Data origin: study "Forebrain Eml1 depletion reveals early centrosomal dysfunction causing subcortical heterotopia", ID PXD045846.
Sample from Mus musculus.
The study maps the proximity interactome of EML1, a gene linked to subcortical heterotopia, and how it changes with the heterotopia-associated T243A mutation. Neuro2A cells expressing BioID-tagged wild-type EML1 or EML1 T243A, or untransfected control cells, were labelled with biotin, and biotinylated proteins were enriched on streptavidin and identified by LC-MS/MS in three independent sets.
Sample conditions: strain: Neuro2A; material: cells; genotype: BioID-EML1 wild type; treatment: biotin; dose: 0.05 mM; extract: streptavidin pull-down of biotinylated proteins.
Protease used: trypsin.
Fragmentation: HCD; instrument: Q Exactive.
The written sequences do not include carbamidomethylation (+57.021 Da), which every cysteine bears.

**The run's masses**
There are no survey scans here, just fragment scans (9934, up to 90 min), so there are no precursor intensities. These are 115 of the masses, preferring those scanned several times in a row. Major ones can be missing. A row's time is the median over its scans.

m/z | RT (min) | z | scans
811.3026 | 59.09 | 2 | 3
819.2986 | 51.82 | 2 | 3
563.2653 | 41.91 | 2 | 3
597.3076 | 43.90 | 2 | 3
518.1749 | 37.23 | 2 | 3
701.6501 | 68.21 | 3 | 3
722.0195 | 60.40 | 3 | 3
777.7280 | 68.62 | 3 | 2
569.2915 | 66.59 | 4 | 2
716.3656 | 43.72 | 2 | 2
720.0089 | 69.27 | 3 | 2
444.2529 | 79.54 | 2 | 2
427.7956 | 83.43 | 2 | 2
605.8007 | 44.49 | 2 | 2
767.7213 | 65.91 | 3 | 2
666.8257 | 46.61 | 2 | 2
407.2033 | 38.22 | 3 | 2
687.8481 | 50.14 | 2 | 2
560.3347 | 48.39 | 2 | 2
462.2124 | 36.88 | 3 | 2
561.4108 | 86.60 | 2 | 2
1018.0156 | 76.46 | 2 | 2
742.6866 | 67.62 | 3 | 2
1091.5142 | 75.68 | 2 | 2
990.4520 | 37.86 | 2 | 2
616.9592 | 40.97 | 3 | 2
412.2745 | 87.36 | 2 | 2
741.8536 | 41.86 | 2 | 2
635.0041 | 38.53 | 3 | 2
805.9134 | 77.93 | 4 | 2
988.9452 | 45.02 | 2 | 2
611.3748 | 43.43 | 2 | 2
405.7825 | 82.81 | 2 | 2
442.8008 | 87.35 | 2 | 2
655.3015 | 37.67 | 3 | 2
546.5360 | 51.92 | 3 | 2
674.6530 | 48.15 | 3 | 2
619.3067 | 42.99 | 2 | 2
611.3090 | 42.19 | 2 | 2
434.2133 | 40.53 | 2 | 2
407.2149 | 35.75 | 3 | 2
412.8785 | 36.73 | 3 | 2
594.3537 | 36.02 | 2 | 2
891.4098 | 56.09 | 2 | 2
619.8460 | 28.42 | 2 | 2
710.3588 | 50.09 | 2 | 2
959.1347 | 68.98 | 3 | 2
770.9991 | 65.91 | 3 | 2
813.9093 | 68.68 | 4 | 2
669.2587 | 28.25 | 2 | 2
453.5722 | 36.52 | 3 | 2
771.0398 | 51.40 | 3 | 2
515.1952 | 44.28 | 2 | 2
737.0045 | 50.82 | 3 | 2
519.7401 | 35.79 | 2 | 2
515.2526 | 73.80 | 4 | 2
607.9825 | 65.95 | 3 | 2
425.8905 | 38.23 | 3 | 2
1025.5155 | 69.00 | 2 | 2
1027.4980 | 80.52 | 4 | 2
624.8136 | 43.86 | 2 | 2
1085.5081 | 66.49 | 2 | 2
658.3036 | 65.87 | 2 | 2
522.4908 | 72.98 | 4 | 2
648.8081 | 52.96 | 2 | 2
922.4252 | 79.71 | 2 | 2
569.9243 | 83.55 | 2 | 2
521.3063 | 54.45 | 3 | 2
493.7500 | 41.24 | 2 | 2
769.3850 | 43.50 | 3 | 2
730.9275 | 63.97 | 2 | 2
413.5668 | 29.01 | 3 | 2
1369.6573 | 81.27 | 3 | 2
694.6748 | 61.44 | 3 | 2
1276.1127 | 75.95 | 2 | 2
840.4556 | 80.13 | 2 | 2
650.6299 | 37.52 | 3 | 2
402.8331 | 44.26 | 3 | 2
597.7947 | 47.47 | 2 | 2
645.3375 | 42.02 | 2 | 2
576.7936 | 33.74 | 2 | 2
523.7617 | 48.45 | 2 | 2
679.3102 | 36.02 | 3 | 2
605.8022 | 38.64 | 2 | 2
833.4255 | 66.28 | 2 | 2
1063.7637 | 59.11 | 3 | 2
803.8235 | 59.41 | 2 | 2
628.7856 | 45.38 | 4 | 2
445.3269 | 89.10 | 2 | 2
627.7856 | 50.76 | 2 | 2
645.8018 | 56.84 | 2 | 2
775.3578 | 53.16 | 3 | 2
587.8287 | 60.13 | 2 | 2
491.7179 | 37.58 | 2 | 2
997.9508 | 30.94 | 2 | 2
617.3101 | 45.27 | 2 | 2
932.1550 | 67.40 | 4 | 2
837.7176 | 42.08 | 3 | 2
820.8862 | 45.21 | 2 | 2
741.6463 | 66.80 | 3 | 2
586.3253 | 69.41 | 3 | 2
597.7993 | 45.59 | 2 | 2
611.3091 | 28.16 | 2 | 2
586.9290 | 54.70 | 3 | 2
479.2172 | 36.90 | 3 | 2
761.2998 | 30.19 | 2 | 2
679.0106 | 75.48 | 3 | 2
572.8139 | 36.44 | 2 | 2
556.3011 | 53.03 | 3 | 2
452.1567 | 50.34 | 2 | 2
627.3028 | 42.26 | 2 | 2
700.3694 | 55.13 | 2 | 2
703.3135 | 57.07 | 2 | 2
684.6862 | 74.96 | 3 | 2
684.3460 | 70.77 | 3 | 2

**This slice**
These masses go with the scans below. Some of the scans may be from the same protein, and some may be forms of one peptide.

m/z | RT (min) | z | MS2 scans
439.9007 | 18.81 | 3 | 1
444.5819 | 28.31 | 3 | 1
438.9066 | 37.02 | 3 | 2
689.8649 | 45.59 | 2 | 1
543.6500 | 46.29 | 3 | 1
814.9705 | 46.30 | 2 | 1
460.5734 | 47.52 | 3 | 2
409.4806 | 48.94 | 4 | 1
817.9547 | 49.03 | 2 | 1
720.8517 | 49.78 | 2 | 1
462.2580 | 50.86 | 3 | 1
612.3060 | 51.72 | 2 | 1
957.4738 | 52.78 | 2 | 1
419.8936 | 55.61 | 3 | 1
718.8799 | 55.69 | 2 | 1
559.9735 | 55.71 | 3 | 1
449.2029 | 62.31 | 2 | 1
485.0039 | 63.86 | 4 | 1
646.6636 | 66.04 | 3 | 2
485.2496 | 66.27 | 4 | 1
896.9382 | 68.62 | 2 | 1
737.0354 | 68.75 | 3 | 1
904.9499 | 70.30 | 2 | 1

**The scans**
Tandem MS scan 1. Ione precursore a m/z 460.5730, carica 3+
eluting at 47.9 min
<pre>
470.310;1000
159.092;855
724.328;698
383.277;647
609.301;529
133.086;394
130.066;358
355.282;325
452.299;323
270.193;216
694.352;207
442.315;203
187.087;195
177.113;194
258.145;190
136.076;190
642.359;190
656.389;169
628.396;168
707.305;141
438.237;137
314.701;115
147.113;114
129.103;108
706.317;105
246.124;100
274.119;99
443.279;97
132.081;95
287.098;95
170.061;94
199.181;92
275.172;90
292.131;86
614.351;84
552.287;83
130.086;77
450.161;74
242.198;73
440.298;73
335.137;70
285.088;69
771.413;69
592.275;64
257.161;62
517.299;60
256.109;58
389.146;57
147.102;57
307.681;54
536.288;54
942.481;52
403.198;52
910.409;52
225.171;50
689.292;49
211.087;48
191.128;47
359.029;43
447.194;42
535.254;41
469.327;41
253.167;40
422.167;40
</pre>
Possible peptides:
1. RLISWN(deam)GNYQK: 99%
Source protein: Echinoderm microtubule-associated protein-like 1 (Eml1, Q05BC3)
Peak labels:
- 129.103: y1-H2O
- 130.086: y1-NH3
- 136.076: Y immonium
- 147.113: y1
- 159.092: W immonium
- 242.198: a2
- 246.124: internal SW-CO
- 253.167: b2-NH3
- 256.109: internal SW-H2O
- 257.161: y2-H2O
- 258.145: y2-NH3
- 270.193: b2
- 274.119: internal SW
- 275.172: y2
- 287.098: internal N(deam)GN
- 292.131: internal YQ
- 335.137: internal GNY
- 355.282: a3
- 383.277: b3
- 389.146: internal SWN(deam)
- 438.237: y3
- 442.315: a4
- 447.194: y7-NH3++
- 450.161: internal N(deam)GNY
- 452.299: b4-H2O
- 470.310: b4
- 535.254: y4-NH3
- 592.275: y5-NH3
- 609.301: y5
- 628.396: a5
- 656.389: b5
- 707.305: y6-NH3
- 724.328: y6
- 771.413: b6
- 910.409: y7
- 942.481: b8

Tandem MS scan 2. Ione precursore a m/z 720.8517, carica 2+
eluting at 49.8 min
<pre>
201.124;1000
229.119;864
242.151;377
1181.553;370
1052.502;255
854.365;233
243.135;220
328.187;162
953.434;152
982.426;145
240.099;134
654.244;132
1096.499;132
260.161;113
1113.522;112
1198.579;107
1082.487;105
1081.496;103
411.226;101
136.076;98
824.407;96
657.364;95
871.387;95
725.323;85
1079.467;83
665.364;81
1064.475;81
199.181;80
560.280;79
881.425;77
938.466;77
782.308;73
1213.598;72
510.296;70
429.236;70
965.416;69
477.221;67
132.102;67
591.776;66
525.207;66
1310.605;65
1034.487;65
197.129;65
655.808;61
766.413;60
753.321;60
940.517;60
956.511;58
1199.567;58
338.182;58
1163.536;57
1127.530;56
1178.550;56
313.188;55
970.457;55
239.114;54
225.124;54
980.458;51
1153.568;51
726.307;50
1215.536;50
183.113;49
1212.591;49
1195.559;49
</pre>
Possible peptides:
1. DLVTVHTDGNEQL: 99%
Source protein: Echinoderm microtubule-associated protein-like 1 (Eml1, Q05BC3)
Peak labels:
- 132.102: y1
- 201.124: a2
- 229.119: b2
- 239.114: internal HT
- 242.151: y2-H2O
- 243.135: y2-NH3
- 260.161: y2
- 328.187: b3
- 338.182: internal TVH
- 411.226: b4-H2O
- 429.236: b4
- 510.296: b5-H2O
- 665.364: b6
- 766.413: b7
- 938.466: b9
- 1034.487: b10-H2O
- 1052.502: b10
- 1096.499: y10-NH3
- 1113.522: y10
- 1163.536: b11-H2O
- 1181.553: b11
- 1195.559: y11-NH3
- 1212.591: y11
- 1213.598: y11 isotope

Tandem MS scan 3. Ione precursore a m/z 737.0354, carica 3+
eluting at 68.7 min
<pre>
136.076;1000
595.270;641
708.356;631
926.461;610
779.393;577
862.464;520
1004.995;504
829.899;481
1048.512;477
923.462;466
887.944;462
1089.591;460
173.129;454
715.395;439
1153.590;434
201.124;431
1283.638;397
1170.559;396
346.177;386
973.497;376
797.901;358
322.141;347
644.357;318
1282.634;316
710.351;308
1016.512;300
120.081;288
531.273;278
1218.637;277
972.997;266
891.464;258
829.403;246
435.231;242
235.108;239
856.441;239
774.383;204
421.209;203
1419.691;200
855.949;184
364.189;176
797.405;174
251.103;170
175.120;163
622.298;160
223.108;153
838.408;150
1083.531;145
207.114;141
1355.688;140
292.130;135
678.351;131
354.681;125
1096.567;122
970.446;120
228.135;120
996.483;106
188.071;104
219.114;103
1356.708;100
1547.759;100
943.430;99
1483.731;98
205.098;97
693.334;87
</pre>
Possible peptides:
1. ISYAVQGAHEGGIFALCM(ox)LR: 99%
Source protein: Echinoderm microtubule-associated protein-like 1 (Eml1, Q05BC3)
Peak labels:
- 120.081: F immonium
- 136.076: Y immonium
- 173.129: a2
- 175.120: y1
- 201.124: b2
- 207.114: internal YA-CO
- 219.114: internal FA
- 223.108: internal SY-CO
- 228.135: internal VQ
- 235.108: internal YA
- 251.103: internal SY
- 322.141: internal SYA
- 346.177: b3-H2O
- 354.681: y5++
- 364.189: b3
- 421.209: internal SYAV
- 531.273: y4-CH4SO
- 595.270: y4
- 644.357: y5-CH4SO
- 678.351: y12-CH4SO++
- 708.356: y5
- 710.351: y12++
- 715.395: y6-CH4SO
- 774.383: y14++
- 779.393: y6
- 829.403: y15-H2O++
- 829.899: y15-NH3++
- 838.408: y15++
- 862.464: y7-CH4SO
- 887.944: b17++
- 891.464: y17-CH4SO++
- 923.462: y17++
- 926.461: y7
- 972.997: y18-CH4SO++
- 973.497: y18-CH4SO++ isotope
- 996.483: y18-NH3++
- 1004.995: y18++
- 1016.512: y19-CH4SO++
- 1048.512: y19++
- 1089.591: y10-CH4SO
- 1096.567: y9
- 1153.590: y10
- 1170.559: b12
- 1218.637: y11-CH4SO
- 1282.634: y11
- 1283.638: b13
- 1355.688: y12-CH4SO
- 1419.691: y12
- 1483.731: b15-H2O
- 1547.759: y14

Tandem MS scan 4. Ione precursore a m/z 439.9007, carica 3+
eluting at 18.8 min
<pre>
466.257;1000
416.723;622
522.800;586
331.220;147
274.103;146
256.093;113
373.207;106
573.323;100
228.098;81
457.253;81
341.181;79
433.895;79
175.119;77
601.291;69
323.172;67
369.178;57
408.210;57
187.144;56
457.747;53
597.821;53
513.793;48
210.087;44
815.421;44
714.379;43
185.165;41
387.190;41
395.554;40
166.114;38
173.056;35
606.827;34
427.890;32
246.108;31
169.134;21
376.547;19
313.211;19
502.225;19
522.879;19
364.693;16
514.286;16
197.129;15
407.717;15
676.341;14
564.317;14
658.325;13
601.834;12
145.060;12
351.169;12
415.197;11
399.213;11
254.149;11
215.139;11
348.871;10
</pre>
Possible peptides:
1. DGTLVSGGGKDRR: 99%
Source protein: Echinoderm microtubule-associated protein-like 1 (Eml1, Q05BC3)
Peak labels:
- 145.060: a2
- 166.114: y2++
- 173.056: b2
- 175.119: y1
- 187.144: internal TL-CO
- 197.129: internal TL-H2O
- 215.139: internal TL
- 246.108: a3
- 256.093: b3-H2O
- 274.103: b3
- 313.211: y2-H2O
- 331.220: y2
- 348.871: y10+++
- 364.693: y7-NH3++
- 369.178: b4-H2O
- 373.207: y7++
- 387.190: b4
- 407.717: y8-H2O++
- 408.210: y8-NH3++
- 416.723: y8++
- 433.895: precursor-H2O+++
- 457.253: y9-H2O++
- 457.747: y9-NH3++
- 466.257: y9++
- 513.793: y10-H2O++
- 514.286: y10-NH3++
- 522.800: y10++
- 564.317: y11-H2O++
- 573.323: y11++
- 601.834: y12++

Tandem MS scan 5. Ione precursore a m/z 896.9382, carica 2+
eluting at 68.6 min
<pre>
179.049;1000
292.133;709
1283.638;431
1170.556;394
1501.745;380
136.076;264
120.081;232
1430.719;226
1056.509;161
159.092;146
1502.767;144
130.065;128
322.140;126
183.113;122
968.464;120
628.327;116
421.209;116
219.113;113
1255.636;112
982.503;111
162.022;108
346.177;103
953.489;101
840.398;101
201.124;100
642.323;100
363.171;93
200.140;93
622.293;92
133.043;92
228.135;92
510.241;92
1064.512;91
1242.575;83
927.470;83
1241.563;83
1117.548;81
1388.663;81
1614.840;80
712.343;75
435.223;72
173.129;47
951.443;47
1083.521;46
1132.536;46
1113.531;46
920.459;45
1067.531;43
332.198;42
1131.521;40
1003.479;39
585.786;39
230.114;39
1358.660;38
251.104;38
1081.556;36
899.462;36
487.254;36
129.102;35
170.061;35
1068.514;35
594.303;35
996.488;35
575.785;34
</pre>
Relative to scan 3, the neutral mass is about 416.22 Da lighter. The peaks in common include that scan's b2, b12 and b13. Shifted by that mass: that scan's y4 to 179.049 (y1 here), y5 to 292.133 (y2 here), y6 to 363.171 (y3 here), y7 to 510.241 (y4 here), y12 to 1003.479 (y9 here).
Possible peptides:
1. ISYAVQGAHEGGIFALC: 99%
Source protein: Echinoderm microtubule-associated protein-like 1 (Eml1, Q05BC3)
Peak labels:
- 120.081: F immonium
- 133.043: C(cam) immonium
- 136.076: Y immonium
- 173.129: a2
- 179.049: y1
- 183.113: b2-H2O
- 200.140: internal VQ-CO
- 201.124: b2
- 219.113: internal FA
- 228.135: internal VQ
- 251.104: internal SY
- 292.133: y2
- 322.140: internal SYA
- 332.198: internal IFA
- 346.177: b3-H2O
- 363.171: y3
- 421.209: internal SYAV
- 435.223: b4
- 510.241: y4
- 585.786: b12++
- 642.323: b13++
- 840.398: y16++
- 927.470: b9
- 1003.479: y9
- 1056.509: b10
- 1113.531: b11
- 1131.521: y11
- 1170.556: b12
- 1241.563: y12-H2O
- 1242.575: y12-NH3
- 1283.638: b13
- 1358.660: y13
- 1430.719: b14
- 1501.745: b15
- 1614.840: b16

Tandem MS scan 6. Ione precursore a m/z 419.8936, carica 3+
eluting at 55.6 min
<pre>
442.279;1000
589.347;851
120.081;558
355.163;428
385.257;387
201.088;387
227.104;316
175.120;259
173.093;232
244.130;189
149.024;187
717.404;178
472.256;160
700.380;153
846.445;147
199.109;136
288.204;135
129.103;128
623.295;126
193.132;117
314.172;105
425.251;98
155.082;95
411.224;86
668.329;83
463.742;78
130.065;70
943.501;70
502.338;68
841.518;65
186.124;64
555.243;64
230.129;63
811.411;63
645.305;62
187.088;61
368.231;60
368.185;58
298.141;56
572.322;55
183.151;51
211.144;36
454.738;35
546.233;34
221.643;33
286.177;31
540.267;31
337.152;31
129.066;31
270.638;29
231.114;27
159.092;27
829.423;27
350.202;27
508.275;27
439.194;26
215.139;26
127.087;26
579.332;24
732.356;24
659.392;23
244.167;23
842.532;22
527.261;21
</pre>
Possible peptides:
1. AEIPEQFGPIR at M+1: 99%
Source protein: Echinoderm microtubule-associated protein-like 1 (Eml1, Q05BC3)
Peak labels:
- 120.081: F immonium
- 127.087: internal GP-CO
- 155.082: internal GP
- 173.093: a2
- 175.120: y1
- 183.151: internal IP-CO
- 193.132: y3++
- 199.109: internal PE-CO
- 201.088: b2
- 211.144: internal IP
- 221.643: y4++
- 227.104: internal PE
- 286.177: a3
- 288.204: y2
- 314.172: b3
- 337.152: internal PEQ-H2O
- 355.163: internal PEQ
- 368.231: y3-NH3
- 385.257: y3
- 411.224: b4
- 425.251: y4-NH3
- 442.279: y4
- 463.742: y8-NH3++
- 472.256: y8++
- 540.267: b5
- 572.322: y5-NH3
- 589.347: y5
- 668.329: b6
- 700.380: y6-NH3
- 717.404: y6
- 829.423: y7-NH3
- 846.445: y7
- 943.501: y8

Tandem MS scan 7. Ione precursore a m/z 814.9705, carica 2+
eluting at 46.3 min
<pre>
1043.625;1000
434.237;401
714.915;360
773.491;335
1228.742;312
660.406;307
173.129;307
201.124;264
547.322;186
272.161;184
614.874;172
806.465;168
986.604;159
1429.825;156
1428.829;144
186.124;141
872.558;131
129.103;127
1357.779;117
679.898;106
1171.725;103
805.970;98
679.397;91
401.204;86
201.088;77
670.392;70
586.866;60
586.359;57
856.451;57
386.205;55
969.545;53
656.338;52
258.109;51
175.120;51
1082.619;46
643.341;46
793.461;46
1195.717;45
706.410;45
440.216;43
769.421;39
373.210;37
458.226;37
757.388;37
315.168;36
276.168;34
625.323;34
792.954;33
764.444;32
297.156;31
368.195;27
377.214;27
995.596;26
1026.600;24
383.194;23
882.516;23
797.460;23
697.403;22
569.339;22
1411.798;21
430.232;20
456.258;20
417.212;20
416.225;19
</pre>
Possible peptides:
1. TVAEGKGNVILIGTTR: 99%
Source protein: Echinoderm microtubule-associated protein-like 1 (Eml1, Q05BC3)
Peak labels:
- 173.129: a2
- 175.120: y1
- 186.124: internal GK
- 201.088: internal AE
- 201.124: b2
- 258.109: internal AEG
- 272.161: b3
- 276.168: y2
- 297.156: internal EGK-H2O
- 315.168: internal EGK
- 373.210: a4
- 377.214: y3
- 383.194: b4-H2O
- 386.205: internal AEGK
- 401.204: b4
- 416.225: y4-H2O
- 417.212: y4-NH3
- 430.232: a5
- 434.237: y4
- 440.216: b5-H2O
- 458.226: b5
- 547.322: y5
- 586.359: y11++
- 586.866: y11++ isotope
- 614.874: y12++
- 643.341: b7
- 660.406: y6
- 670.392: y13-H2O++
- 679.397: y13++
- 679.898: y13++ isotope
- 714.915: y14++
- 757.388: b8
- 764.444: y15++
- 773.491: y7
- 805.970: precursor-H2O++
- 806.465: precursor-NH3++
- 856.451: b9
- 872.558: y8
- 969.545: b10
- 986.604: y9
- 1026.600: y10-NH3
- 1043.625: y10
- 1082.619: b11
- 1171.725: y11
- 1195.717: b12
- 1228.742: y12
- 1357.779: y13
- 1411.798: y14-NH3
- 1428.829: y14
- 1429.825: y14 isotope

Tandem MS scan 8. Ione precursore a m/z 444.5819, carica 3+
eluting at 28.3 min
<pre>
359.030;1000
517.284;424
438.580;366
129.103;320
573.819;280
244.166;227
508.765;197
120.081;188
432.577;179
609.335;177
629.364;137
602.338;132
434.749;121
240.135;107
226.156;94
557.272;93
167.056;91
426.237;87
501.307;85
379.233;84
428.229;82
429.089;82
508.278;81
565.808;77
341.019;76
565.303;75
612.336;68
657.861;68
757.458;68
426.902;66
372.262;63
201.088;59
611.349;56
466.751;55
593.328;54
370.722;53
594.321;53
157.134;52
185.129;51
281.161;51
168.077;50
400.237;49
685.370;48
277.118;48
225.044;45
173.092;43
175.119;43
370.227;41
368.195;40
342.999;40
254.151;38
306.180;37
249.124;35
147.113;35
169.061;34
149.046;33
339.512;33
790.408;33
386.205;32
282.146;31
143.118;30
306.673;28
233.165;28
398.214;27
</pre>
Possible peptides:
1. QGLFEKQEKPK: 99%
Source protein: Echinoderm microtubule-associated protein-like 1 (Eml1, Q05BC3)
Peak labels:
- 120.081: F immonium
- 129.103: y1-H2O
- 147.113: y1
- 168.077: b2-H2O
- 169.061: b2-NH3
- 226.156: y2-H2O
- 244.166: y2
- 249.124: internal FE-CO
- 277.118: internal FE
- 281.161: b3-H2O
- 282.146: b3-NH3
- 306.180: y5-H2O++
- 306.673: y5-NH3++
- 368.195: internal EKQ-H2O
- 370.227: y6-H2O++
- 370.722: y6-NH3++
- 372.262: y3
- 379.233: y6++
- 386.205: internal EKQ
- 428.229: b4-H2O
- 434.749: y7-H2O++
- 438.580: precursor-H2O+++
- 501.307: y4
- 508.278: y8-H2O++
- 517.284: y8++
- 557.272: b5-H2O
- 602.338: y10++
- 611.349: y5-H2O
- 612.336: y5-NH3
- 629.364: y5
- 685.370: b6-H2O
- 757.458: y6

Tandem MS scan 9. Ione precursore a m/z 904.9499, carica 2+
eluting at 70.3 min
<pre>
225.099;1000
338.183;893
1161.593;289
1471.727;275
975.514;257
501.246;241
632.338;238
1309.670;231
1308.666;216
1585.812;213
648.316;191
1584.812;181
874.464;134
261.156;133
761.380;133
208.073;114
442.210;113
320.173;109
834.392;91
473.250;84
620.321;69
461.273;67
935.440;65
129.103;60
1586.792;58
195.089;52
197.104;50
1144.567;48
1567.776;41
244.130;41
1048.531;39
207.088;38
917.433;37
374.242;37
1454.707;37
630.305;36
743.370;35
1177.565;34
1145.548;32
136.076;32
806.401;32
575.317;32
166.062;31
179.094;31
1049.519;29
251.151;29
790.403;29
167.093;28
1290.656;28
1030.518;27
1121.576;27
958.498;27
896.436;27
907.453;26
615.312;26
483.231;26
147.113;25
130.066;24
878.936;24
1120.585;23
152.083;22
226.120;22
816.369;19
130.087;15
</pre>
Possible peptides:
1. SHLYFWTLEGNSLNK: 99%
Source protein: Echinoderm microtubule-associated protein-like 1 (Eml1, Q05BC3)
Peak labels:
- 129.103: y1-H2O
- 130.087: y1-NH3
- 136.076: Y immonium
- 147.113: y1
- 197.104: a2
- 207.088: b2-H2O
- 225.099: b2
- 244.130: y2-NH3
- 251.151: internal HL
- 261.156: y2
- 320.173: b3-H2O
- 338.183: b3
- 374.242: y3
- 461.273: y4
- 473.250: a4
- 501.246: b4
- 575.317: y5
- 615.312: y6-NH3
- 620.321: a5
- 630.305: b5-H2O
- 632.338: y6
- 648.316: b5
- 743.370: y7-H2O
- 761.380: y7
- 806.401: a6
- 834.392: b6
- 874.464: y8
- 896.436: precursor-NH3++
- 907.453: a7
- 917.433: b7-H2O
- 935.440: b7
- 975.514: y9
- 1030.518: b8-H2O
- 1048.531: b8
- 1144.567: y10-NH3
- 1161.593: y10
- 1177.565: b9
- 1290.656: y11-H2O
- 1308.666: y11
- 1309.670: y11 isotope
- 1454.707: y12-NH3
- 1471.727: y12
- 1567.776: y13-NH3
- 1584.812: y13
- 1585.812: y13 isotope

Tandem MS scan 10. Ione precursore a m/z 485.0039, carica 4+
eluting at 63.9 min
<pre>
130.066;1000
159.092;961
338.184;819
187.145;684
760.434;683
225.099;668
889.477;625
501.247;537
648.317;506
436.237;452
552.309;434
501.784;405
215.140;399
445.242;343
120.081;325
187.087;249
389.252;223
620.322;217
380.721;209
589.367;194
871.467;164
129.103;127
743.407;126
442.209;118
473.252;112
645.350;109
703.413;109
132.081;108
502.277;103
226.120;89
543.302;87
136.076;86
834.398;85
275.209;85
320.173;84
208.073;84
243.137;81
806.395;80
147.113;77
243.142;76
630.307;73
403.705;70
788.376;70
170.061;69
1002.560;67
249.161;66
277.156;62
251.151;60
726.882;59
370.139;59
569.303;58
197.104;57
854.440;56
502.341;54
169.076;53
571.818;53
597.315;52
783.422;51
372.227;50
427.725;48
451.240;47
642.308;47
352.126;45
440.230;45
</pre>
Against scan 9, the neutral mass is about 128.10 Da heavier. The peaks in common include that scan's b2, b3, b4, b5, b6 and y1. Shifted by that mass: scan 9's y2 to 389.252 (y3 here), y3 to 502.341 (y4 here), y4 to 589.367 (y5 here), y5 to 703.413 (y6 here), y6 to 760.434 (y7 here).
Possible peptides:
1. SHLYFWTLEGNSLNKK: 99%
Source protein: Echinoderm microtubule-associated protein-like 1 (Eml1, Q05BC3)
Peak labels:
- 120.081: F immonium
- 129.103: y1-H2O
- 136.076: Y immonium
- 147.113: y1
- 159.092: W immonium
- 187.145: internal TL-CO
- 197.104: a2
- 215.140: internal TL
- 225.099: b2
- 243.137: internal LE
- 249.161: internal LY-CO
- 251.151: internal HL
- 275.209: y2
- 277.156: internal LY
- 320.173: b3-H2O
- 338.184: b3
- 372.227: y3-NH3
- 380.721: y7++
- 389.252: y3
- 436.237: y8-H2O++
- 445.242: y8++
- 473.252: a4
- 501.247: b4
- 501.784: y9++
- 502.341: y4
- 543.302: y10-H2O++
- 552.309: y10++
- 589.367: y5
- 620.322: a5
- 630.307: b5-H2O
- 645.350: y11++
- 648.317: b5
- 703.413: y6
- 743.407: y7-NH3
- 760.434: y7
- 834.398: b6
- 871.467: y8-H2O
- 889.477: y8
- 1002.560: y9

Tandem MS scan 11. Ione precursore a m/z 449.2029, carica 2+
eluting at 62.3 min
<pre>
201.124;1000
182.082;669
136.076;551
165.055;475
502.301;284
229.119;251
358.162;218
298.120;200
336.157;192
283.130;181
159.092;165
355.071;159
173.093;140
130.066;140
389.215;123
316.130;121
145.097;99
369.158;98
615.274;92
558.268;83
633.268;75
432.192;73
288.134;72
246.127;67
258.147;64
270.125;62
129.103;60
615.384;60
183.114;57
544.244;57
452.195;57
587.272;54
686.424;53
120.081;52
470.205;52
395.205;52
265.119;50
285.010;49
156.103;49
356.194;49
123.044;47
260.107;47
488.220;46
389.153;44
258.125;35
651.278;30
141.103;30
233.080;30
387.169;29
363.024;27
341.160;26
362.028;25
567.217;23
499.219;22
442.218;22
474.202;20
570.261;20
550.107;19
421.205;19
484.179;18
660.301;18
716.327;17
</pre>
Possible peptides:
1. DIEWATY: 95%
Source protein: Echinoderm microtubule-associated protein-like 1 (Eml1, Q05BC3)
Peak labels:
- 136.076: Y immonium
- 145.097: internal AT-CO
- 159.092: W immonium
- 173.093: internal AT
- 182.082: y1
- 201.124: a2
- 229.119: b2
- 258.125: internal WA
- 265.119: y2-H2O
- 283.130: y2
- 288.134: internal EW-CO
- 298.120: internal EW-H2O
- 316.130: internal EW
- 336.157: y3-H2O
- 358.162: b3
- 369.158: internal EWA-H2O
- 387.169: internal EWA
- 544.244: b4
- 615.274: b5
- 651.278: y5-H2O
- 716.327: b6

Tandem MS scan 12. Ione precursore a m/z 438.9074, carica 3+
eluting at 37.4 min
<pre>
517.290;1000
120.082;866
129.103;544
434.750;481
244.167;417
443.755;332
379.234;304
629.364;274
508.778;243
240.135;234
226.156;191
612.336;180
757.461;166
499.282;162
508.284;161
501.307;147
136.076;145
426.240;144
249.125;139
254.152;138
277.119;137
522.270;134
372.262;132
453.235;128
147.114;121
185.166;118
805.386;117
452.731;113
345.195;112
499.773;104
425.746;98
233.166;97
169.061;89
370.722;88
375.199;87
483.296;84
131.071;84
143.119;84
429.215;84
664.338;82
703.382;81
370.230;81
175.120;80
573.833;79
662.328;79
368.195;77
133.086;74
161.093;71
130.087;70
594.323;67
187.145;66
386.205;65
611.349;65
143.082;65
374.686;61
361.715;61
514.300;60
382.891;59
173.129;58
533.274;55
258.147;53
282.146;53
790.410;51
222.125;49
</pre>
Compared with scan 8, the neutral mass is about 17.02 Da lighter. The peaks in common include scan 8's y1, y2, y3, y4, y5, y6, y6++ and y8++.
Possible peptides:
1. (pyro)-QGLFEKQEKPK: 99%
Source protein: Echinoderm microtubule-associated protein-like 1 (Eml1, Q05BC3)
Peak labels:
- 120.082: F immonium
- 129.103: y1-H2O
- 130.087: y1-NH3
- 147.114: y1
- 169.061: b2
- 226.156: y2-H2O
- 240.135: internal EK-H2O
- 244.167: y2
- 249.125: internal FE-CO
- 254.152: a3
- 258.147: internal EK
- 277.119: internal FE
- 282.146: b3
- 345.195: y8+++
- 368.195: internal EKQ-H2O
- 370.230: y6-H2O++
- 370.722: y6-NH3++
- 372.262: y3
- 379.234: y6++
- 382.891: y9+++
- 386.205: internal EKQ
- 429.215: b4
- 434.750: y7-H2O++
- 443.755: y7++
- 483.296: y4-H2O
- 501.307: y4
- 508.284: y8-H2O++
- 508.778: y8-NH3++
- 514.300: internal KQEK
- 517.290: y8++
- 533.274: internal FEKQ
- 573.833: y9++
- 611.349: y5-H2O
- 612.336: y5-NH3
- 629.364: y5
- 757.461: y6

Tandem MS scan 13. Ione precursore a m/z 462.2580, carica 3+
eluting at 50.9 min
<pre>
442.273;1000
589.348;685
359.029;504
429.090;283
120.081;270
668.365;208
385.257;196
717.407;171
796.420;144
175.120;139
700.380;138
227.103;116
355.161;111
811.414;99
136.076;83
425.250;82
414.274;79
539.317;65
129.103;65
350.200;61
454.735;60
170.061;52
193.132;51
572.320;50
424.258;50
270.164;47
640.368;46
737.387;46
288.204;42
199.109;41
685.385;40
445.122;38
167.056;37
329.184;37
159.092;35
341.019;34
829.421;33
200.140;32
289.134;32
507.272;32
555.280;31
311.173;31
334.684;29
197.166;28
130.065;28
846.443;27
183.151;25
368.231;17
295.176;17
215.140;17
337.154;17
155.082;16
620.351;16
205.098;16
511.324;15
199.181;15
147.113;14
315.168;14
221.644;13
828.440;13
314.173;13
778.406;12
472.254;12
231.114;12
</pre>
Possible peptides:
1. KAEIPEQFGPIR: 99%
Source protein: Echinoderm microtubule-associated protein-like 1 (Eml1, Q05BC3)
Peak labels:
- 120.081: F immonium
- 155.082: internal GP
- 175.120: y1
- 193.132: y3++
- 199.109: internal PE-CO
- 200.140: b2
- 205.098: internal FG
- 221.644: y4++
- 227.103: internal PE
- 270.164: b5++
- 288.204: y2
- 295.176: y5++
- 311.173: b3-H2O
- 314.173: internal AEI
- 329.184: b3
- 334.684: b6++
- 337.154: internal PEQ-H2O
- 355.161: internal PEQ
- 368.231: y3-NH3
- 385.257: y3
- 414.274: a4
- 424.258: b4-H2O
- 425.250: y4-NH3
- 442.273: b4
- 472.254: b8++
- 511.324: a5
- 539.317: b5
- 572.320: y5-NH3
- 589.348: y5
- 640.368: a6
- 668.365: b6
- 700.380: y6-NH3
- 717.407: y6
- 778.406: b7-H2O
- 796.420: b7
- 828.440: y7-H2O
- 829.421: y7-NH3
- 846.443: y7

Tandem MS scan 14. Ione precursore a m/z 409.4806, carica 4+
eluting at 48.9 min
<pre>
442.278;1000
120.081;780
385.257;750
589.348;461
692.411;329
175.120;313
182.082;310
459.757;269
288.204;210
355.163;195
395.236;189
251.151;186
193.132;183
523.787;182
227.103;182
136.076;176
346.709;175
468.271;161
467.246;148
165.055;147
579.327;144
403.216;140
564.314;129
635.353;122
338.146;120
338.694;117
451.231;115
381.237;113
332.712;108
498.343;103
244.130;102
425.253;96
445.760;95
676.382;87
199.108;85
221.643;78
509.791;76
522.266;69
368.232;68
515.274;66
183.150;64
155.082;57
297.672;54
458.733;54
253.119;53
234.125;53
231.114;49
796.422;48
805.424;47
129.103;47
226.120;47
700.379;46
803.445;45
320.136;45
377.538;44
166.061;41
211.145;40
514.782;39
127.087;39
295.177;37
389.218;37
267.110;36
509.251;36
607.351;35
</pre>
Compared with scan 13, this peptide measures about 250.14 Da heavier. Shared peaks include that scan's y1, y2, y3, y3++, y4++, y5 and y5++. Moved by the same mass, divided by the ion's charge: that scan's b3 to 579.327 (b5 here), b4 to 692.411 (b6 here), b5++ to 395.236 (b7++ here), b6++ to 459.757 (b8++ here).
Possible peptides:
1. LHKAEIPEQFGPIR: 99%
Source protein: Echinoderm microtubule-associated protein-like 1 (Eml1, Q05BC3)
Peak labels:
- 120.081: F immonium
- 127.087: b3+++
- 155.082: internal GP
- 175.120: y1
- 183.150: internal IP-CO
- 193.132: y3++
- 199.108: internal PE-CO
- 211.145: internal IP
- 221.643: y4++
- 227.103: internal PE
- 251.151: b2
- 288.204: y2
- 295.177: y5++
- 346.709: b6++
- 355.163: internal PEQ
- 368.232: y3-NH3
- 385.257: y3
- 395.236: b7++
- 425.253: y4-NH3
- 442.278: y4
- 459.757: b8++
- 514.782: b9-H2O++
- 515.274: b9-NH3++
- 523.787: b9++
- 579.327: b5
- 589.348: y5
- 692.411: b6
- 700.379: y6-NH3

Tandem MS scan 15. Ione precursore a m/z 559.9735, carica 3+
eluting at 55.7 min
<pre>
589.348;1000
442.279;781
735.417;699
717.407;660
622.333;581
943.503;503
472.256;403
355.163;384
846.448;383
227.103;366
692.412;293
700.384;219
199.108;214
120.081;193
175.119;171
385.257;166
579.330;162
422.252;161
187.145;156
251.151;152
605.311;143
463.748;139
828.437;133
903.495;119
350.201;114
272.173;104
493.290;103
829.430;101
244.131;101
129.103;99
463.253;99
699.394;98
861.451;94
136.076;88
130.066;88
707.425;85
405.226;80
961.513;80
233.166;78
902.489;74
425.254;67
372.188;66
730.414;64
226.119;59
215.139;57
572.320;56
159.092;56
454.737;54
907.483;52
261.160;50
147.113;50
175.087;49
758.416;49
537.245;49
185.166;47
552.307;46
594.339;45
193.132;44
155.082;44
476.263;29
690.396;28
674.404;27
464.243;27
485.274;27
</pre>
Relative to scan 14, this peptide measures about 43.01 Da heavier. Recurring here: scan 14's b2, y1, y3, y3++, y4 and y5. Shifted by that mass: scan 14's b5 to 622.333, b6 to 735.417.
Possible peptides:
1. LHK(carb)AEIPEQFGPIR: 90%
Source protein: Echinoderm microtubule-associated protein-like 1 (Eml1, Q05BC3)
Peak labels:
- 120.081: F immonium
- 155.082: internal GP
- 175.119: y1
- 193.132: y3++
- 199.108: internal PE-CO
- 227.103: internal PE
- 251.151: b2
- 355.163: internal PEQ
- 372.188: internal K(carb)AE
- 385.257: y3
- 405.226: b3-NH3
- 422.252: b3
- 425.254: y4-NH3
- 442.279: y4
- 463.253: y8-H2O++
- 472.256: y8++
- 476.263: b4-NH3
- 485.274: internal K(carb)AEI
- 493.290: b4
- 572.320: y5-NH3
- 589.348: y5
- 594.339: a5
- 605.311: b5-NH3
- 622.333: b5
- 700.384: y6-NH3
- 707.425: a6
- 717.407: y6
- 735.417: b6
- 828.437: y7-H2O
- 829.430: y7-NH3
- 846.448: y7
- 943.503: y8
- 961.513: b8

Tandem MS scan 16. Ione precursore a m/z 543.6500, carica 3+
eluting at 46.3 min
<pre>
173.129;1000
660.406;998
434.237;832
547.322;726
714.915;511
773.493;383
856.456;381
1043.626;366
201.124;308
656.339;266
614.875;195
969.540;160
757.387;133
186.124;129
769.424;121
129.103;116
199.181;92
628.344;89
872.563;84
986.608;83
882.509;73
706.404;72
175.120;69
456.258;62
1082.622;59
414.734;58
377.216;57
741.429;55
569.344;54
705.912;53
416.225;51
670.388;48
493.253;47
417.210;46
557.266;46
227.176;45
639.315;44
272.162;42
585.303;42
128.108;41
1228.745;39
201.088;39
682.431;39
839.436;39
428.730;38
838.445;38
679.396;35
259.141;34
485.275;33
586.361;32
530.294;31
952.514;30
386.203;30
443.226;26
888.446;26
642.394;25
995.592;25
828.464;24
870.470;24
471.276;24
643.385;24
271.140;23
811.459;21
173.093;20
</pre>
Same neutral mass as scan 7, at another charge and at about the same time. Recurring here: that scan's y8, y9, y10, y11++, y12, y12++, y13++ and y14++.
Possible peptides:
1. TVAEGKGNVILIGTTR: 99%
Source protein: Echinoderm microtubule-associated protein-like 1 (Eml1, Q05BC3)
Peak labels:
- 173.093: internal AE-CO
- 173.129: a2
- 175.120: y1
- 186.124: internal GK
- 199.181: internal IL-CO
- 201.088: internal AE
- 201.124: b2
- 227.176: internal IL
- 259.141: y2-NH3
- 271.140: internal GNV
- 272.162: b3
- 377.216: y3
- 386.203: internal AEGK
- 416.225: y4-H2O
- 417.210: y4-NH3
- 428.730: b9++
- 434.237: y4
- 485.275: b10++
- 530.294: y5-NH3
- 547.322: y5
- 586.361: y11++
- 614.875: y12++
- 642.394: y6-H2O
- 643.385: y6-NH3
- 660.406: y6
- 670.388: y13-H2O++
- 679.396: y13++
- 705.912: y14-H2O++
- 706.404: y14-NH3++
- 714.915: y14++
- 757.387: b8
- 773.493: y7
- 828.464: a9
- 838.445: b9-H2O
- 839.436: b9-NH3
- 856.456: b9
- 872.563: y8
- 952.514: b10-NH3
- 969.540: b10
- 986.608: y9
- 1043.626: y10
- 1082.622: b11
- 1228.745: y12

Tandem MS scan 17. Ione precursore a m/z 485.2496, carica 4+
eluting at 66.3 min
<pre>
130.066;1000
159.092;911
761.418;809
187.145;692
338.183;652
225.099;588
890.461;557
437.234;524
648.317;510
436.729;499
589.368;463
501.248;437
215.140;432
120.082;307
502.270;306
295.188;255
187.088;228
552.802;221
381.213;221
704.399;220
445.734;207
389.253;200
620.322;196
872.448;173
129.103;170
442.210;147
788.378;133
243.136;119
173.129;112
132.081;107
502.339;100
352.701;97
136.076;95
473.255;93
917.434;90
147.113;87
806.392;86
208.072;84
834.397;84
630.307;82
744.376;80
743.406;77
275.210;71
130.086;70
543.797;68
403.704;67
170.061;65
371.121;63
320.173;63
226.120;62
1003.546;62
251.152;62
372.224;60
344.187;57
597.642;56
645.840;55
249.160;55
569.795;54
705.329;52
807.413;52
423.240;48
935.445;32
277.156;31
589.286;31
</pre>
Compared with scan 10, the neutral mass is about 0.98 Da heavier. The peaks in common include scan 10's b4, b5, b6, y1, y2, y3, y4 and y5. Shifted by that mass, divided by the ion's charge: scan 10's y6 to 704.399, y7 to 761.418, y7++ to 381.213, y8 to 890.461, y8++ to 445.734.
Possible peptides:
1. SHLYFWTLEGN(deam)SLNKK: 99%
Source protein: Echinoderm microtubule-associated protein-like 1 (Eml1, Q05BC3)
Peak labels:
- 120.082: F immonium
- 129.103: y1-H2O
- 130.086: y1-NH3
- 136.076: Y immonium
- 147.113: y1
- 159.092: W immonium
- 187.145: internal TL-CO
- 215.140: internal TL
- 225.099: b2
- 243.136: internal LE
- 249.160: internal LY-CO
- 251.152: internal HL
- 275.210: y2
- 277.156: internal LY
- 295.188: y5++
- 320.173: b3-H2O
- 338.183: b3
- 344.187: y6-NH3++
- 352.701: y6++
- 372.224: y3-NH3
- 381.213: y7++
- 389.253: y3
- 436.729: y8-H2O++
- 437.234: y8-H2O++ isotope
- 445.734: y8++
- 473.255: a4
- 501.248: b4
- 502.339: y4
- 543.797: y10-H2O++
- 552.802: y10++
- 589.286: b9++
- 589.368: y5
- 620.322: a5
- 630.307: b5-H2O
- 645.840: y11++
- 648.317: b5
- 704.399: y6
- 743.406: y7-H2O
- 761.418: y7
- 834.397: b6
- 872.448: y8-H2O
- 890.461: y8
- 917.434: b7-H2O
- 935.445: b7
- 1003.546: y9

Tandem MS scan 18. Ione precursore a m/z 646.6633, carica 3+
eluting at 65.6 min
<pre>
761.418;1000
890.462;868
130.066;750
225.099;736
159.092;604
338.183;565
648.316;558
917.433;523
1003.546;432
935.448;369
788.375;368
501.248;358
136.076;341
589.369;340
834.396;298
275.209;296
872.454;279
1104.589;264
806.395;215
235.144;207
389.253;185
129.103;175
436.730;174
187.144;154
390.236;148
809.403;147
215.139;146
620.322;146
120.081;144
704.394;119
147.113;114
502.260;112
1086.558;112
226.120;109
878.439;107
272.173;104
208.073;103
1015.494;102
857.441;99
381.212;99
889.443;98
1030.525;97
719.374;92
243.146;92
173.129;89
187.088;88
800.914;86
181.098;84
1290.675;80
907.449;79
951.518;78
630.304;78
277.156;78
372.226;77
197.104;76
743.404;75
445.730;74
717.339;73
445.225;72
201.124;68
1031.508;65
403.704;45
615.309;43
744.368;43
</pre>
Same neutral mass as scan 17, at another charge. Recurring here: scan 17's y3, y5, y6, y7, y7++, y8, y8++ and y9.
Possible peptides:
1. SHLYFWTLEGN(deam)SLNKK: 98%
Source protein: Echinoderm microtubule-associated protein-like 1 (Eml1, Q05BC3)
Peak labels:
- 120.081: F immonium
- 129.103: y1-H2O
- 136.076: Y immonium
- 147.113: y1
- 159.092: W immonium
- 173.129: internal SL-CO
- 187.144: internal TL-CO
- 197.104: a2
- 201.124: internal SL
- 215.139: internal TL
- 225.099: b2
- 243.146: internal NK
- 275.209: y2
- 277.156: internal LY
- 338.183: b3
- 372.226: y3-NH3
- 381.212: y7++
- 389.253: y3
- 436.730: y8-H2O++
- 445.730: y8++
- 501.248: b4
- 589.369: y5
- 620.322: a5
- 630.304: b5-H2O
- 648.316: b5
- 704.394: y6
- 719.374: y12++
- 743.404: y7-H2O
- 761.418: y7
- 800.914: y13++
- 834.396: b6
- 857.441: y14++
- 872.454: y8-H2O
- 890.462: y8
- 907.449: a7
- 917.433: b7-H2O
- 935.448: b7
- 1003.546: y9
- 1030.525: b8-H2O
- 1104.589: y10
- 1290.675: y11

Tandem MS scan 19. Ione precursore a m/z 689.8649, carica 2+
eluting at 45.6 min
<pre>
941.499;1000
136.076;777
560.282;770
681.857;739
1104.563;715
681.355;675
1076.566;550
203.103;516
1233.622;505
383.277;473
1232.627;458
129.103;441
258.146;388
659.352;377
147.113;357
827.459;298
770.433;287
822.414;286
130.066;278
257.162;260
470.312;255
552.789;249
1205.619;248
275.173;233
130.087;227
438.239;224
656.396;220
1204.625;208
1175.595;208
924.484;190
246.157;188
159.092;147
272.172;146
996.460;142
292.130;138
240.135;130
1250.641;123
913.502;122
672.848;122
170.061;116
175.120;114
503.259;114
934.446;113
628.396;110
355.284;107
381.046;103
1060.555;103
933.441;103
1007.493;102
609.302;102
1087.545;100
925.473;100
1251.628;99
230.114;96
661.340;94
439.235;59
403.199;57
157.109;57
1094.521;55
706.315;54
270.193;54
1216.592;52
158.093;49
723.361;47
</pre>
Compared with scan 1, the neutral mass is about 0.98 Da lighter. Recurring here: scan 1's b2, b3, b4, b5, y1, y2, y3 and y5. Moved by the same mass: scan 1's b6 to 770.433, b8 to 941.499.
Possible peptides:
1. RLISWNGNYQK: 99%
Source protein: Echinoderm microtubule-associated protein-like 1 (Eml1, Q05BC3)
Peak labels:
- 129.103: y1-H2O
- 130.087: y1-NH3
- 136.076: Y immonium
- 147.113: y1
- 159.092: W immonium
- 257.162: y2-H2O
- 258.146: y2-NH3
- 270.193: b2
- 275.173: y2
- 292.130: internal YQ
- 355.284: a3
- 383.277: b3
- 438.239: y3
- 470.312: b4
- 552.789: b9++
- 609.302: y5
- 628.396: a5
- 656.396: b5
- 681.355: precursor-NH3++
- 681.857: precursor-NH3++ isotope
- 706.315: y6-NH3
- 770.433: b6
- 827.459: b7
- 913.502: a8
- 924.484: b8-NH3
- 941.499: b8
- 996.460: y8
- 1076.566: a9
- 1087.545: b9-NH3
- 1104.563: b9
- 1204.625: y10-H2O
- 1205.619: y10-H2O isotope
- 1232.627: b10
- 1233.622: b10 isotope

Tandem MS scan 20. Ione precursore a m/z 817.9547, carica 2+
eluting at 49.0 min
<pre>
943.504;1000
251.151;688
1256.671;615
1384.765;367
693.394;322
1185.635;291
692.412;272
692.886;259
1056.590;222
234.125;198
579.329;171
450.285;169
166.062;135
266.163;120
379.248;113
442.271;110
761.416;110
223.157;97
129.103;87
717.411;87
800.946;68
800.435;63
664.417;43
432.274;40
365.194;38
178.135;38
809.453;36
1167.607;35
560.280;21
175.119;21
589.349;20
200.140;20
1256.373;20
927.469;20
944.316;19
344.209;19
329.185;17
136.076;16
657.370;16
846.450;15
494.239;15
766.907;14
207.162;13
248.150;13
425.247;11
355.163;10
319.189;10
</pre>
The same neutral mass as scan 14, in a different charge state and at about the same time. The peaks in common include scan 14's b2, b5, b6, y1 and y5.
Possible peptides:
1. LHKAEIPEQFGPIR: 99%
Source protein: Echinoderm microtubule-associated protein-like 1 (Eml1, Q05BC3)
Peak labels:
- 175.119: y1
- 200.140: internal KA
- 223.157: a2
- 251.151: b2
- 266.163: internal HK
- 329.185: internal KAE
- 355.163: internal PEQ
- 379.248: b3
- 432.274: b4-H2O
- 442.271: internal KAEI
- 450.285: b4
- 579.329: b5
- 589.349: y5
- 664.417: a6
- 692.412: b6
- 692.886: y12++
- 693.394: y12++ isotope
- 717.411: y6
- 761.416: y13++
- 809.453: precursor-NH3++
- 846.450: y7
- 943.504: y8
- 1056.590: y9
- 1185.635: y10
- 1256.671: y11
- 1384.765: y12

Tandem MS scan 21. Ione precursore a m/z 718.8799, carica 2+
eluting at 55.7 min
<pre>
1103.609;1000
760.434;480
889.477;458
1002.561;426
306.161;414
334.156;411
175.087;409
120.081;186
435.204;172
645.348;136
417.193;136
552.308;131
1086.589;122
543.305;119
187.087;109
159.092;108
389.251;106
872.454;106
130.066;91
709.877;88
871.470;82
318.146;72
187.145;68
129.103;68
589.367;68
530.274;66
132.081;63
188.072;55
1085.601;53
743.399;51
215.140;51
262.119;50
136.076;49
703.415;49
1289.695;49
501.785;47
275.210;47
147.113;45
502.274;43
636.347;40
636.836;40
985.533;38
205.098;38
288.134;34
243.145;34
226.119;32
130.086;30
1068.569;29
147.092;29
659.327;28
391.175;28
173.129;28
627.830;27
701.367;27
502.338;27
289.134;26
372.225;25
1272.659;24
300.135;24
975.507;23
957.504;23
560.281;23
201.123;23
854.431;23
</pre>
Compared with scan 10, this peptide measures about 500.24 Da lighter. Shared peaks include scan 10's y5, y6, y7, y8, y9, y9++, y10++ and y11++. Moved by the same mass: that scan's b6 to 334.156 (b2 here).
Possible peptides:
1. FWTLEGNSLNKK: 99%
Source protein: Echinoderm microtubule-associated protein-like 1 (Eml1, Q05BC3)
Peak labels:
- 120.081: F immonium
- 129.103: y1-H2O
- 130.086: y1-NH3
- 147.113: y1
- 159.092: W immonium
- 173.129: internal SL-CO
- 187.145: internal TL-CO
- 201.123: internal SL
- 215.140: internal TL
- 243.145: internal NK
- 275.210: y2
- 288.134: internal WT
- 306.161: a2
- 334.156: b2
- 372.225: y3-NH3
- 389.251: y3
- 417.193: b3-H2O
- 435.204: b3
- 501.785: y9++
- 502.338: y4
- 530.274: b4-H2O
- 543.305: y10-H2O++
- 552.308: y10++
- 589.367: y5
- 636.347: y11-H2O++
- 636.836: y11-NH3++
- 645.348: y11++
- 659.327: b5-H2O
- 703.415: y6
- 709.877: precursor-H2O++
- 760.434: y7
- 871.470: y8-H2O
- 872.454: y8-NH3
- 889.477: y8
- 985.533: y9-NH3
- 1002.561: y9
- 1085.601: y10-H2O
- 1086.589: y10-NH3
- 1103.609: y10
- 1289.695: y11

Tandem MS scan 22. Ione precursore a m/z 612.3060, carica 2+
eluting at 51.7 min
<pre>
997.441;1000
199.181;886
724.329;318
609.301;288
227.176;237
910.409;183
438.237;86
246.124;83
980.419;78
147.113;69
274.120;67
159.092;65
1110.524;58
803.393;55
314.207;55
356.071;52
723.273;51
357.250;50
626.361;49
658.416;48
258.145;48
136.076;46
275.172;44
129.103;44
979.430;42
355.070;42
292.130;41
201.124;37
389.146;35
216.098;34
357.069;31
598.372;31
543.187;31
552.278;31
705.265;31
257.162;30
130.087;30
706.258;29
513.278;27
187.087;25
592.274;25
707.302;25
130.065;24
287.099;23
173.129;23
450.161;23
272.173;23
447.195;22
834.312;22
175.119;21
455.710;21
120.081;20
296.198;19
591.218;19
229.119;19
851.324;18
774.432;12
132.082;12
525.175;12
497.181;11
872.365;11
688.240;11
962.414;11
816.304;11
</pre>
Relative to scan 1, this peptide measures about 156.10 Da lighter. Shared peaks include scan 1's y1, y2, y3, y5, y6 and y7. Shifted by that mass: scan 1's b3 to 227.176 (b2 here), b4 to 314.207 (b3 here).
Possible peptides:
1. LISWN(deam)GNYQK: 99%
Source protein: Echinoderm microtubule-associated protein-like 1 (Eml1, Q05BC3)
Peak labels:
- 129.103: y1-H2O
- 130.087: y1-NH3
- 136.076: Y immonium
- 147.113: y1
- 159.092: W immonium
- 173.129: internal IS-CO
- 199.181: a2
- 201.124: internal IS
- 227.176: b2
- 246.124: internal SW-CO
- 257.162: y2-H2O
- 258.145: y2-NH3
- 274.120: internal SW
- 275.172: y2
- 287.099: internal N(deam)GN
- 292.130: internal YQ
- 296.198: b3-H2O
- 314.207: b3
- 389.146: internal SWN(deam)
- 438.237: y3
- 447.195: y7-NH3++
- 450.161: internal N(deam)GNY
- 455.710: y7++
- 552.278: y4
- 592.274: y5-NH3
- 609.301: y5
- 707.302: y6-NH3
- 724.329: y6
- 910.409: y7
- 979.430: y8-H2O
- 980.419: y8-NH3
- 997.441: y8
- 1110.524: y9

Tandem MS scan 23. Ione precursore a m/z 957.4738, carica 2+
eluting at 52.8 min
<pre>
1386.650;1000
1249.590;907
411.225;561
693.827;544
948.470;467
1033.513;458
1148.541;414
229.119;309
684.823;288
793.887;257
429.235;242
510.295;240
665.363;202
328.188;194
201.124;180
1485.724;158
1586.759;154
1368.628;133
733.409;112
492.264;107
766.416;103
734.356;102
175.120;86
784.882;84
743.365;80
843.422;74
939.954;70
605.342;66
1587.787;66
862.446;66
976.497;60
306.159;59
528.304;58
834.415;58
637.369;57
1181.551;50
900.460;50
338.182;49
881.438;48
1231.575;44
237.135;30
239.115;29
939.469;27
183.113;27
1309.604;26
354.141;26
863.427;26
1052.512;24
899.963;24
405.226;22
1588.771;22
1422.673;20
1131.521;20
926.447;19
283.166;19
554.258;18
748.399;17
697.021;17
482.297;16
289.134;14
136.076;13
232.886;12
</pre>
Against scan 2, the neutral mass is about 473.24 Da heavier. The peaks in common include scan 2's b2, b3, b4, b6, b7, b10 and b11. Shifted by that mass: that scan's y1 to 605.342 (y5 here), y2 to 733.409 (y6 here), y10 to 1586.759 (y14 here).
Possible peptides:
1. DLVTVHTDGNEQLSVMR: 99%
Source protein: Echinoderm microtubule-associated protein-like 1 (Eml1, Q05BC3)
Peak labels:
- 175.120: y1
- 201.124: a2
- 229.119: b2
- 237.135: internal VH
- 239.115: internal HT
- 289.134: y2-NH3
- 306.159: y2
- 328.188: b3
- 338.182: internal TVH
- 354.141: internal HTD
- 405.226: y3
- 411.225: b4-H2O
- 429.235: b4
- 492.264: y4
- 510.295: b5-H2O
- 528.304: b5
- 605.342: y5
- 637.369: a6
- 665.363: b6
- 684.823: y12-H2O++
- 693.827: y12++
- 733.409: y6
- 734.356: y13-H2O++
- 743.365: y13++
- 748.399: b7-H2O
- 766.416: b7
- 784.882: y14-H2O++
- 793.887: y14++
- 834.415: y15-H2O++
- 843.422: y15++
- 862.446: y7
- 863.427: b8-H2O
- 881.438: b8
- 899.963: y16++
- 900.460: y16++ isotope
- 948.470: precursor-H2O++
- 976.497: y8
- 1033.513: y9
- 1052.512: b10
- 1131.521: y10-NH3
- 1148.541: y10
- 1181.551: b11
- 1231.575: y11-H2O
- 1249.590: y11
- 1309.604: b12
- 1368.628: y12-H2O
- 1386.650: y12
- 1422.673: b13
- 1485.724: y13
- 1586.759: y14

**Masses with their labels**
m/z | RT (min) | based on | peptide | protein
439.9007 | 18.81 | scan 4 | DGTLVSGGGKDRR | Eml1
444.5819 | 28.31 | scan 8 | QGLFEKQEKPK | Eml1
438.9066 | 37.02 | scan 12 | (pyro)-QGLFEKQEKPK | Eml1
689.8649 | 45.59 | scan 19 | RLISWNGNYQK | Eml1
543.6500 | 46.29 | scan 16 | TVAEGKGNVILIGTTR | Eml1
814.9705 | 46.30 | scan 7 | TVAEGKGNVILIGTTR | Eml1
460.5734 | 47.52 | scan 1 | RLISWN(deam)GNYQK | Eml1
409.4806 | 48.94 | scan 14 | LHKAEIPEQFGPIR | Eml1
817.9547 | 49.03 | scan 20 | LHKAEIPEQFGPIR | Eml1
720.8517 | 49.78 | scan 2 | DLVTVHTDGNEQL | Eml1
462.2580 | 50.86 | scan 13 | KAEIPEQFGPIR | Eml1
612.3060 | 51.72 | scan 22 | LISWN(deam)GNYQK | Eml1
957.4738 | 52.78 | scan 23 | DLVTVHTDGNEQLSVMR | Eml1
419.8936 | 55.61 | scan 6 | AEIPEQFGPIR at M+1 | Eml1
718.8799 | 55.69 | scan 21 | FWTLEGNSLNKK | Eml1
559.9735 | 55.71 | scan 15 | LHK(carb)AEIPEQFGPIR | Eml1
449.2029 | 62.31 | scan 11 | DIEWATY | Eml1
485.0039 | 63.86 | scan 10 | SHLYFWTLEGNSLNKK | Eml1
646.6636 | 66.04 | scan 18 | SHLYFWTLEGN(deam)SLNKK | Eml1
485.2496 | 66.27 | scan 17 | SHLYFWTLEGN(deam)SLNKK | Eml1
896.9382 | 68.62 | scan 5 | ISYAVQGAHEGGIFALC | Eml1
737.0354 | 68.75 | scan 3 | ISYAVQGAHEGGIFALCM(ox)LR | Eml1
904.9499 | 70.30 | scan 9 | SHLYFWTLEGNSLNK | Eml1

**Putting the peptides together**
- Scans 1, 2, 3, 4, 5, 6, 7, 8, 9, 10, 11, 12, 13, 14, 15, 16, 17, 18, 19, 20, 21, 22 and 23: 16 peptides of Echinoderm microtubule-associated protein-like 1 (Eml1, Q05BC3). These scans cover residues 392-418, 450-522, 616-632 and 714-720 of its 814 residues.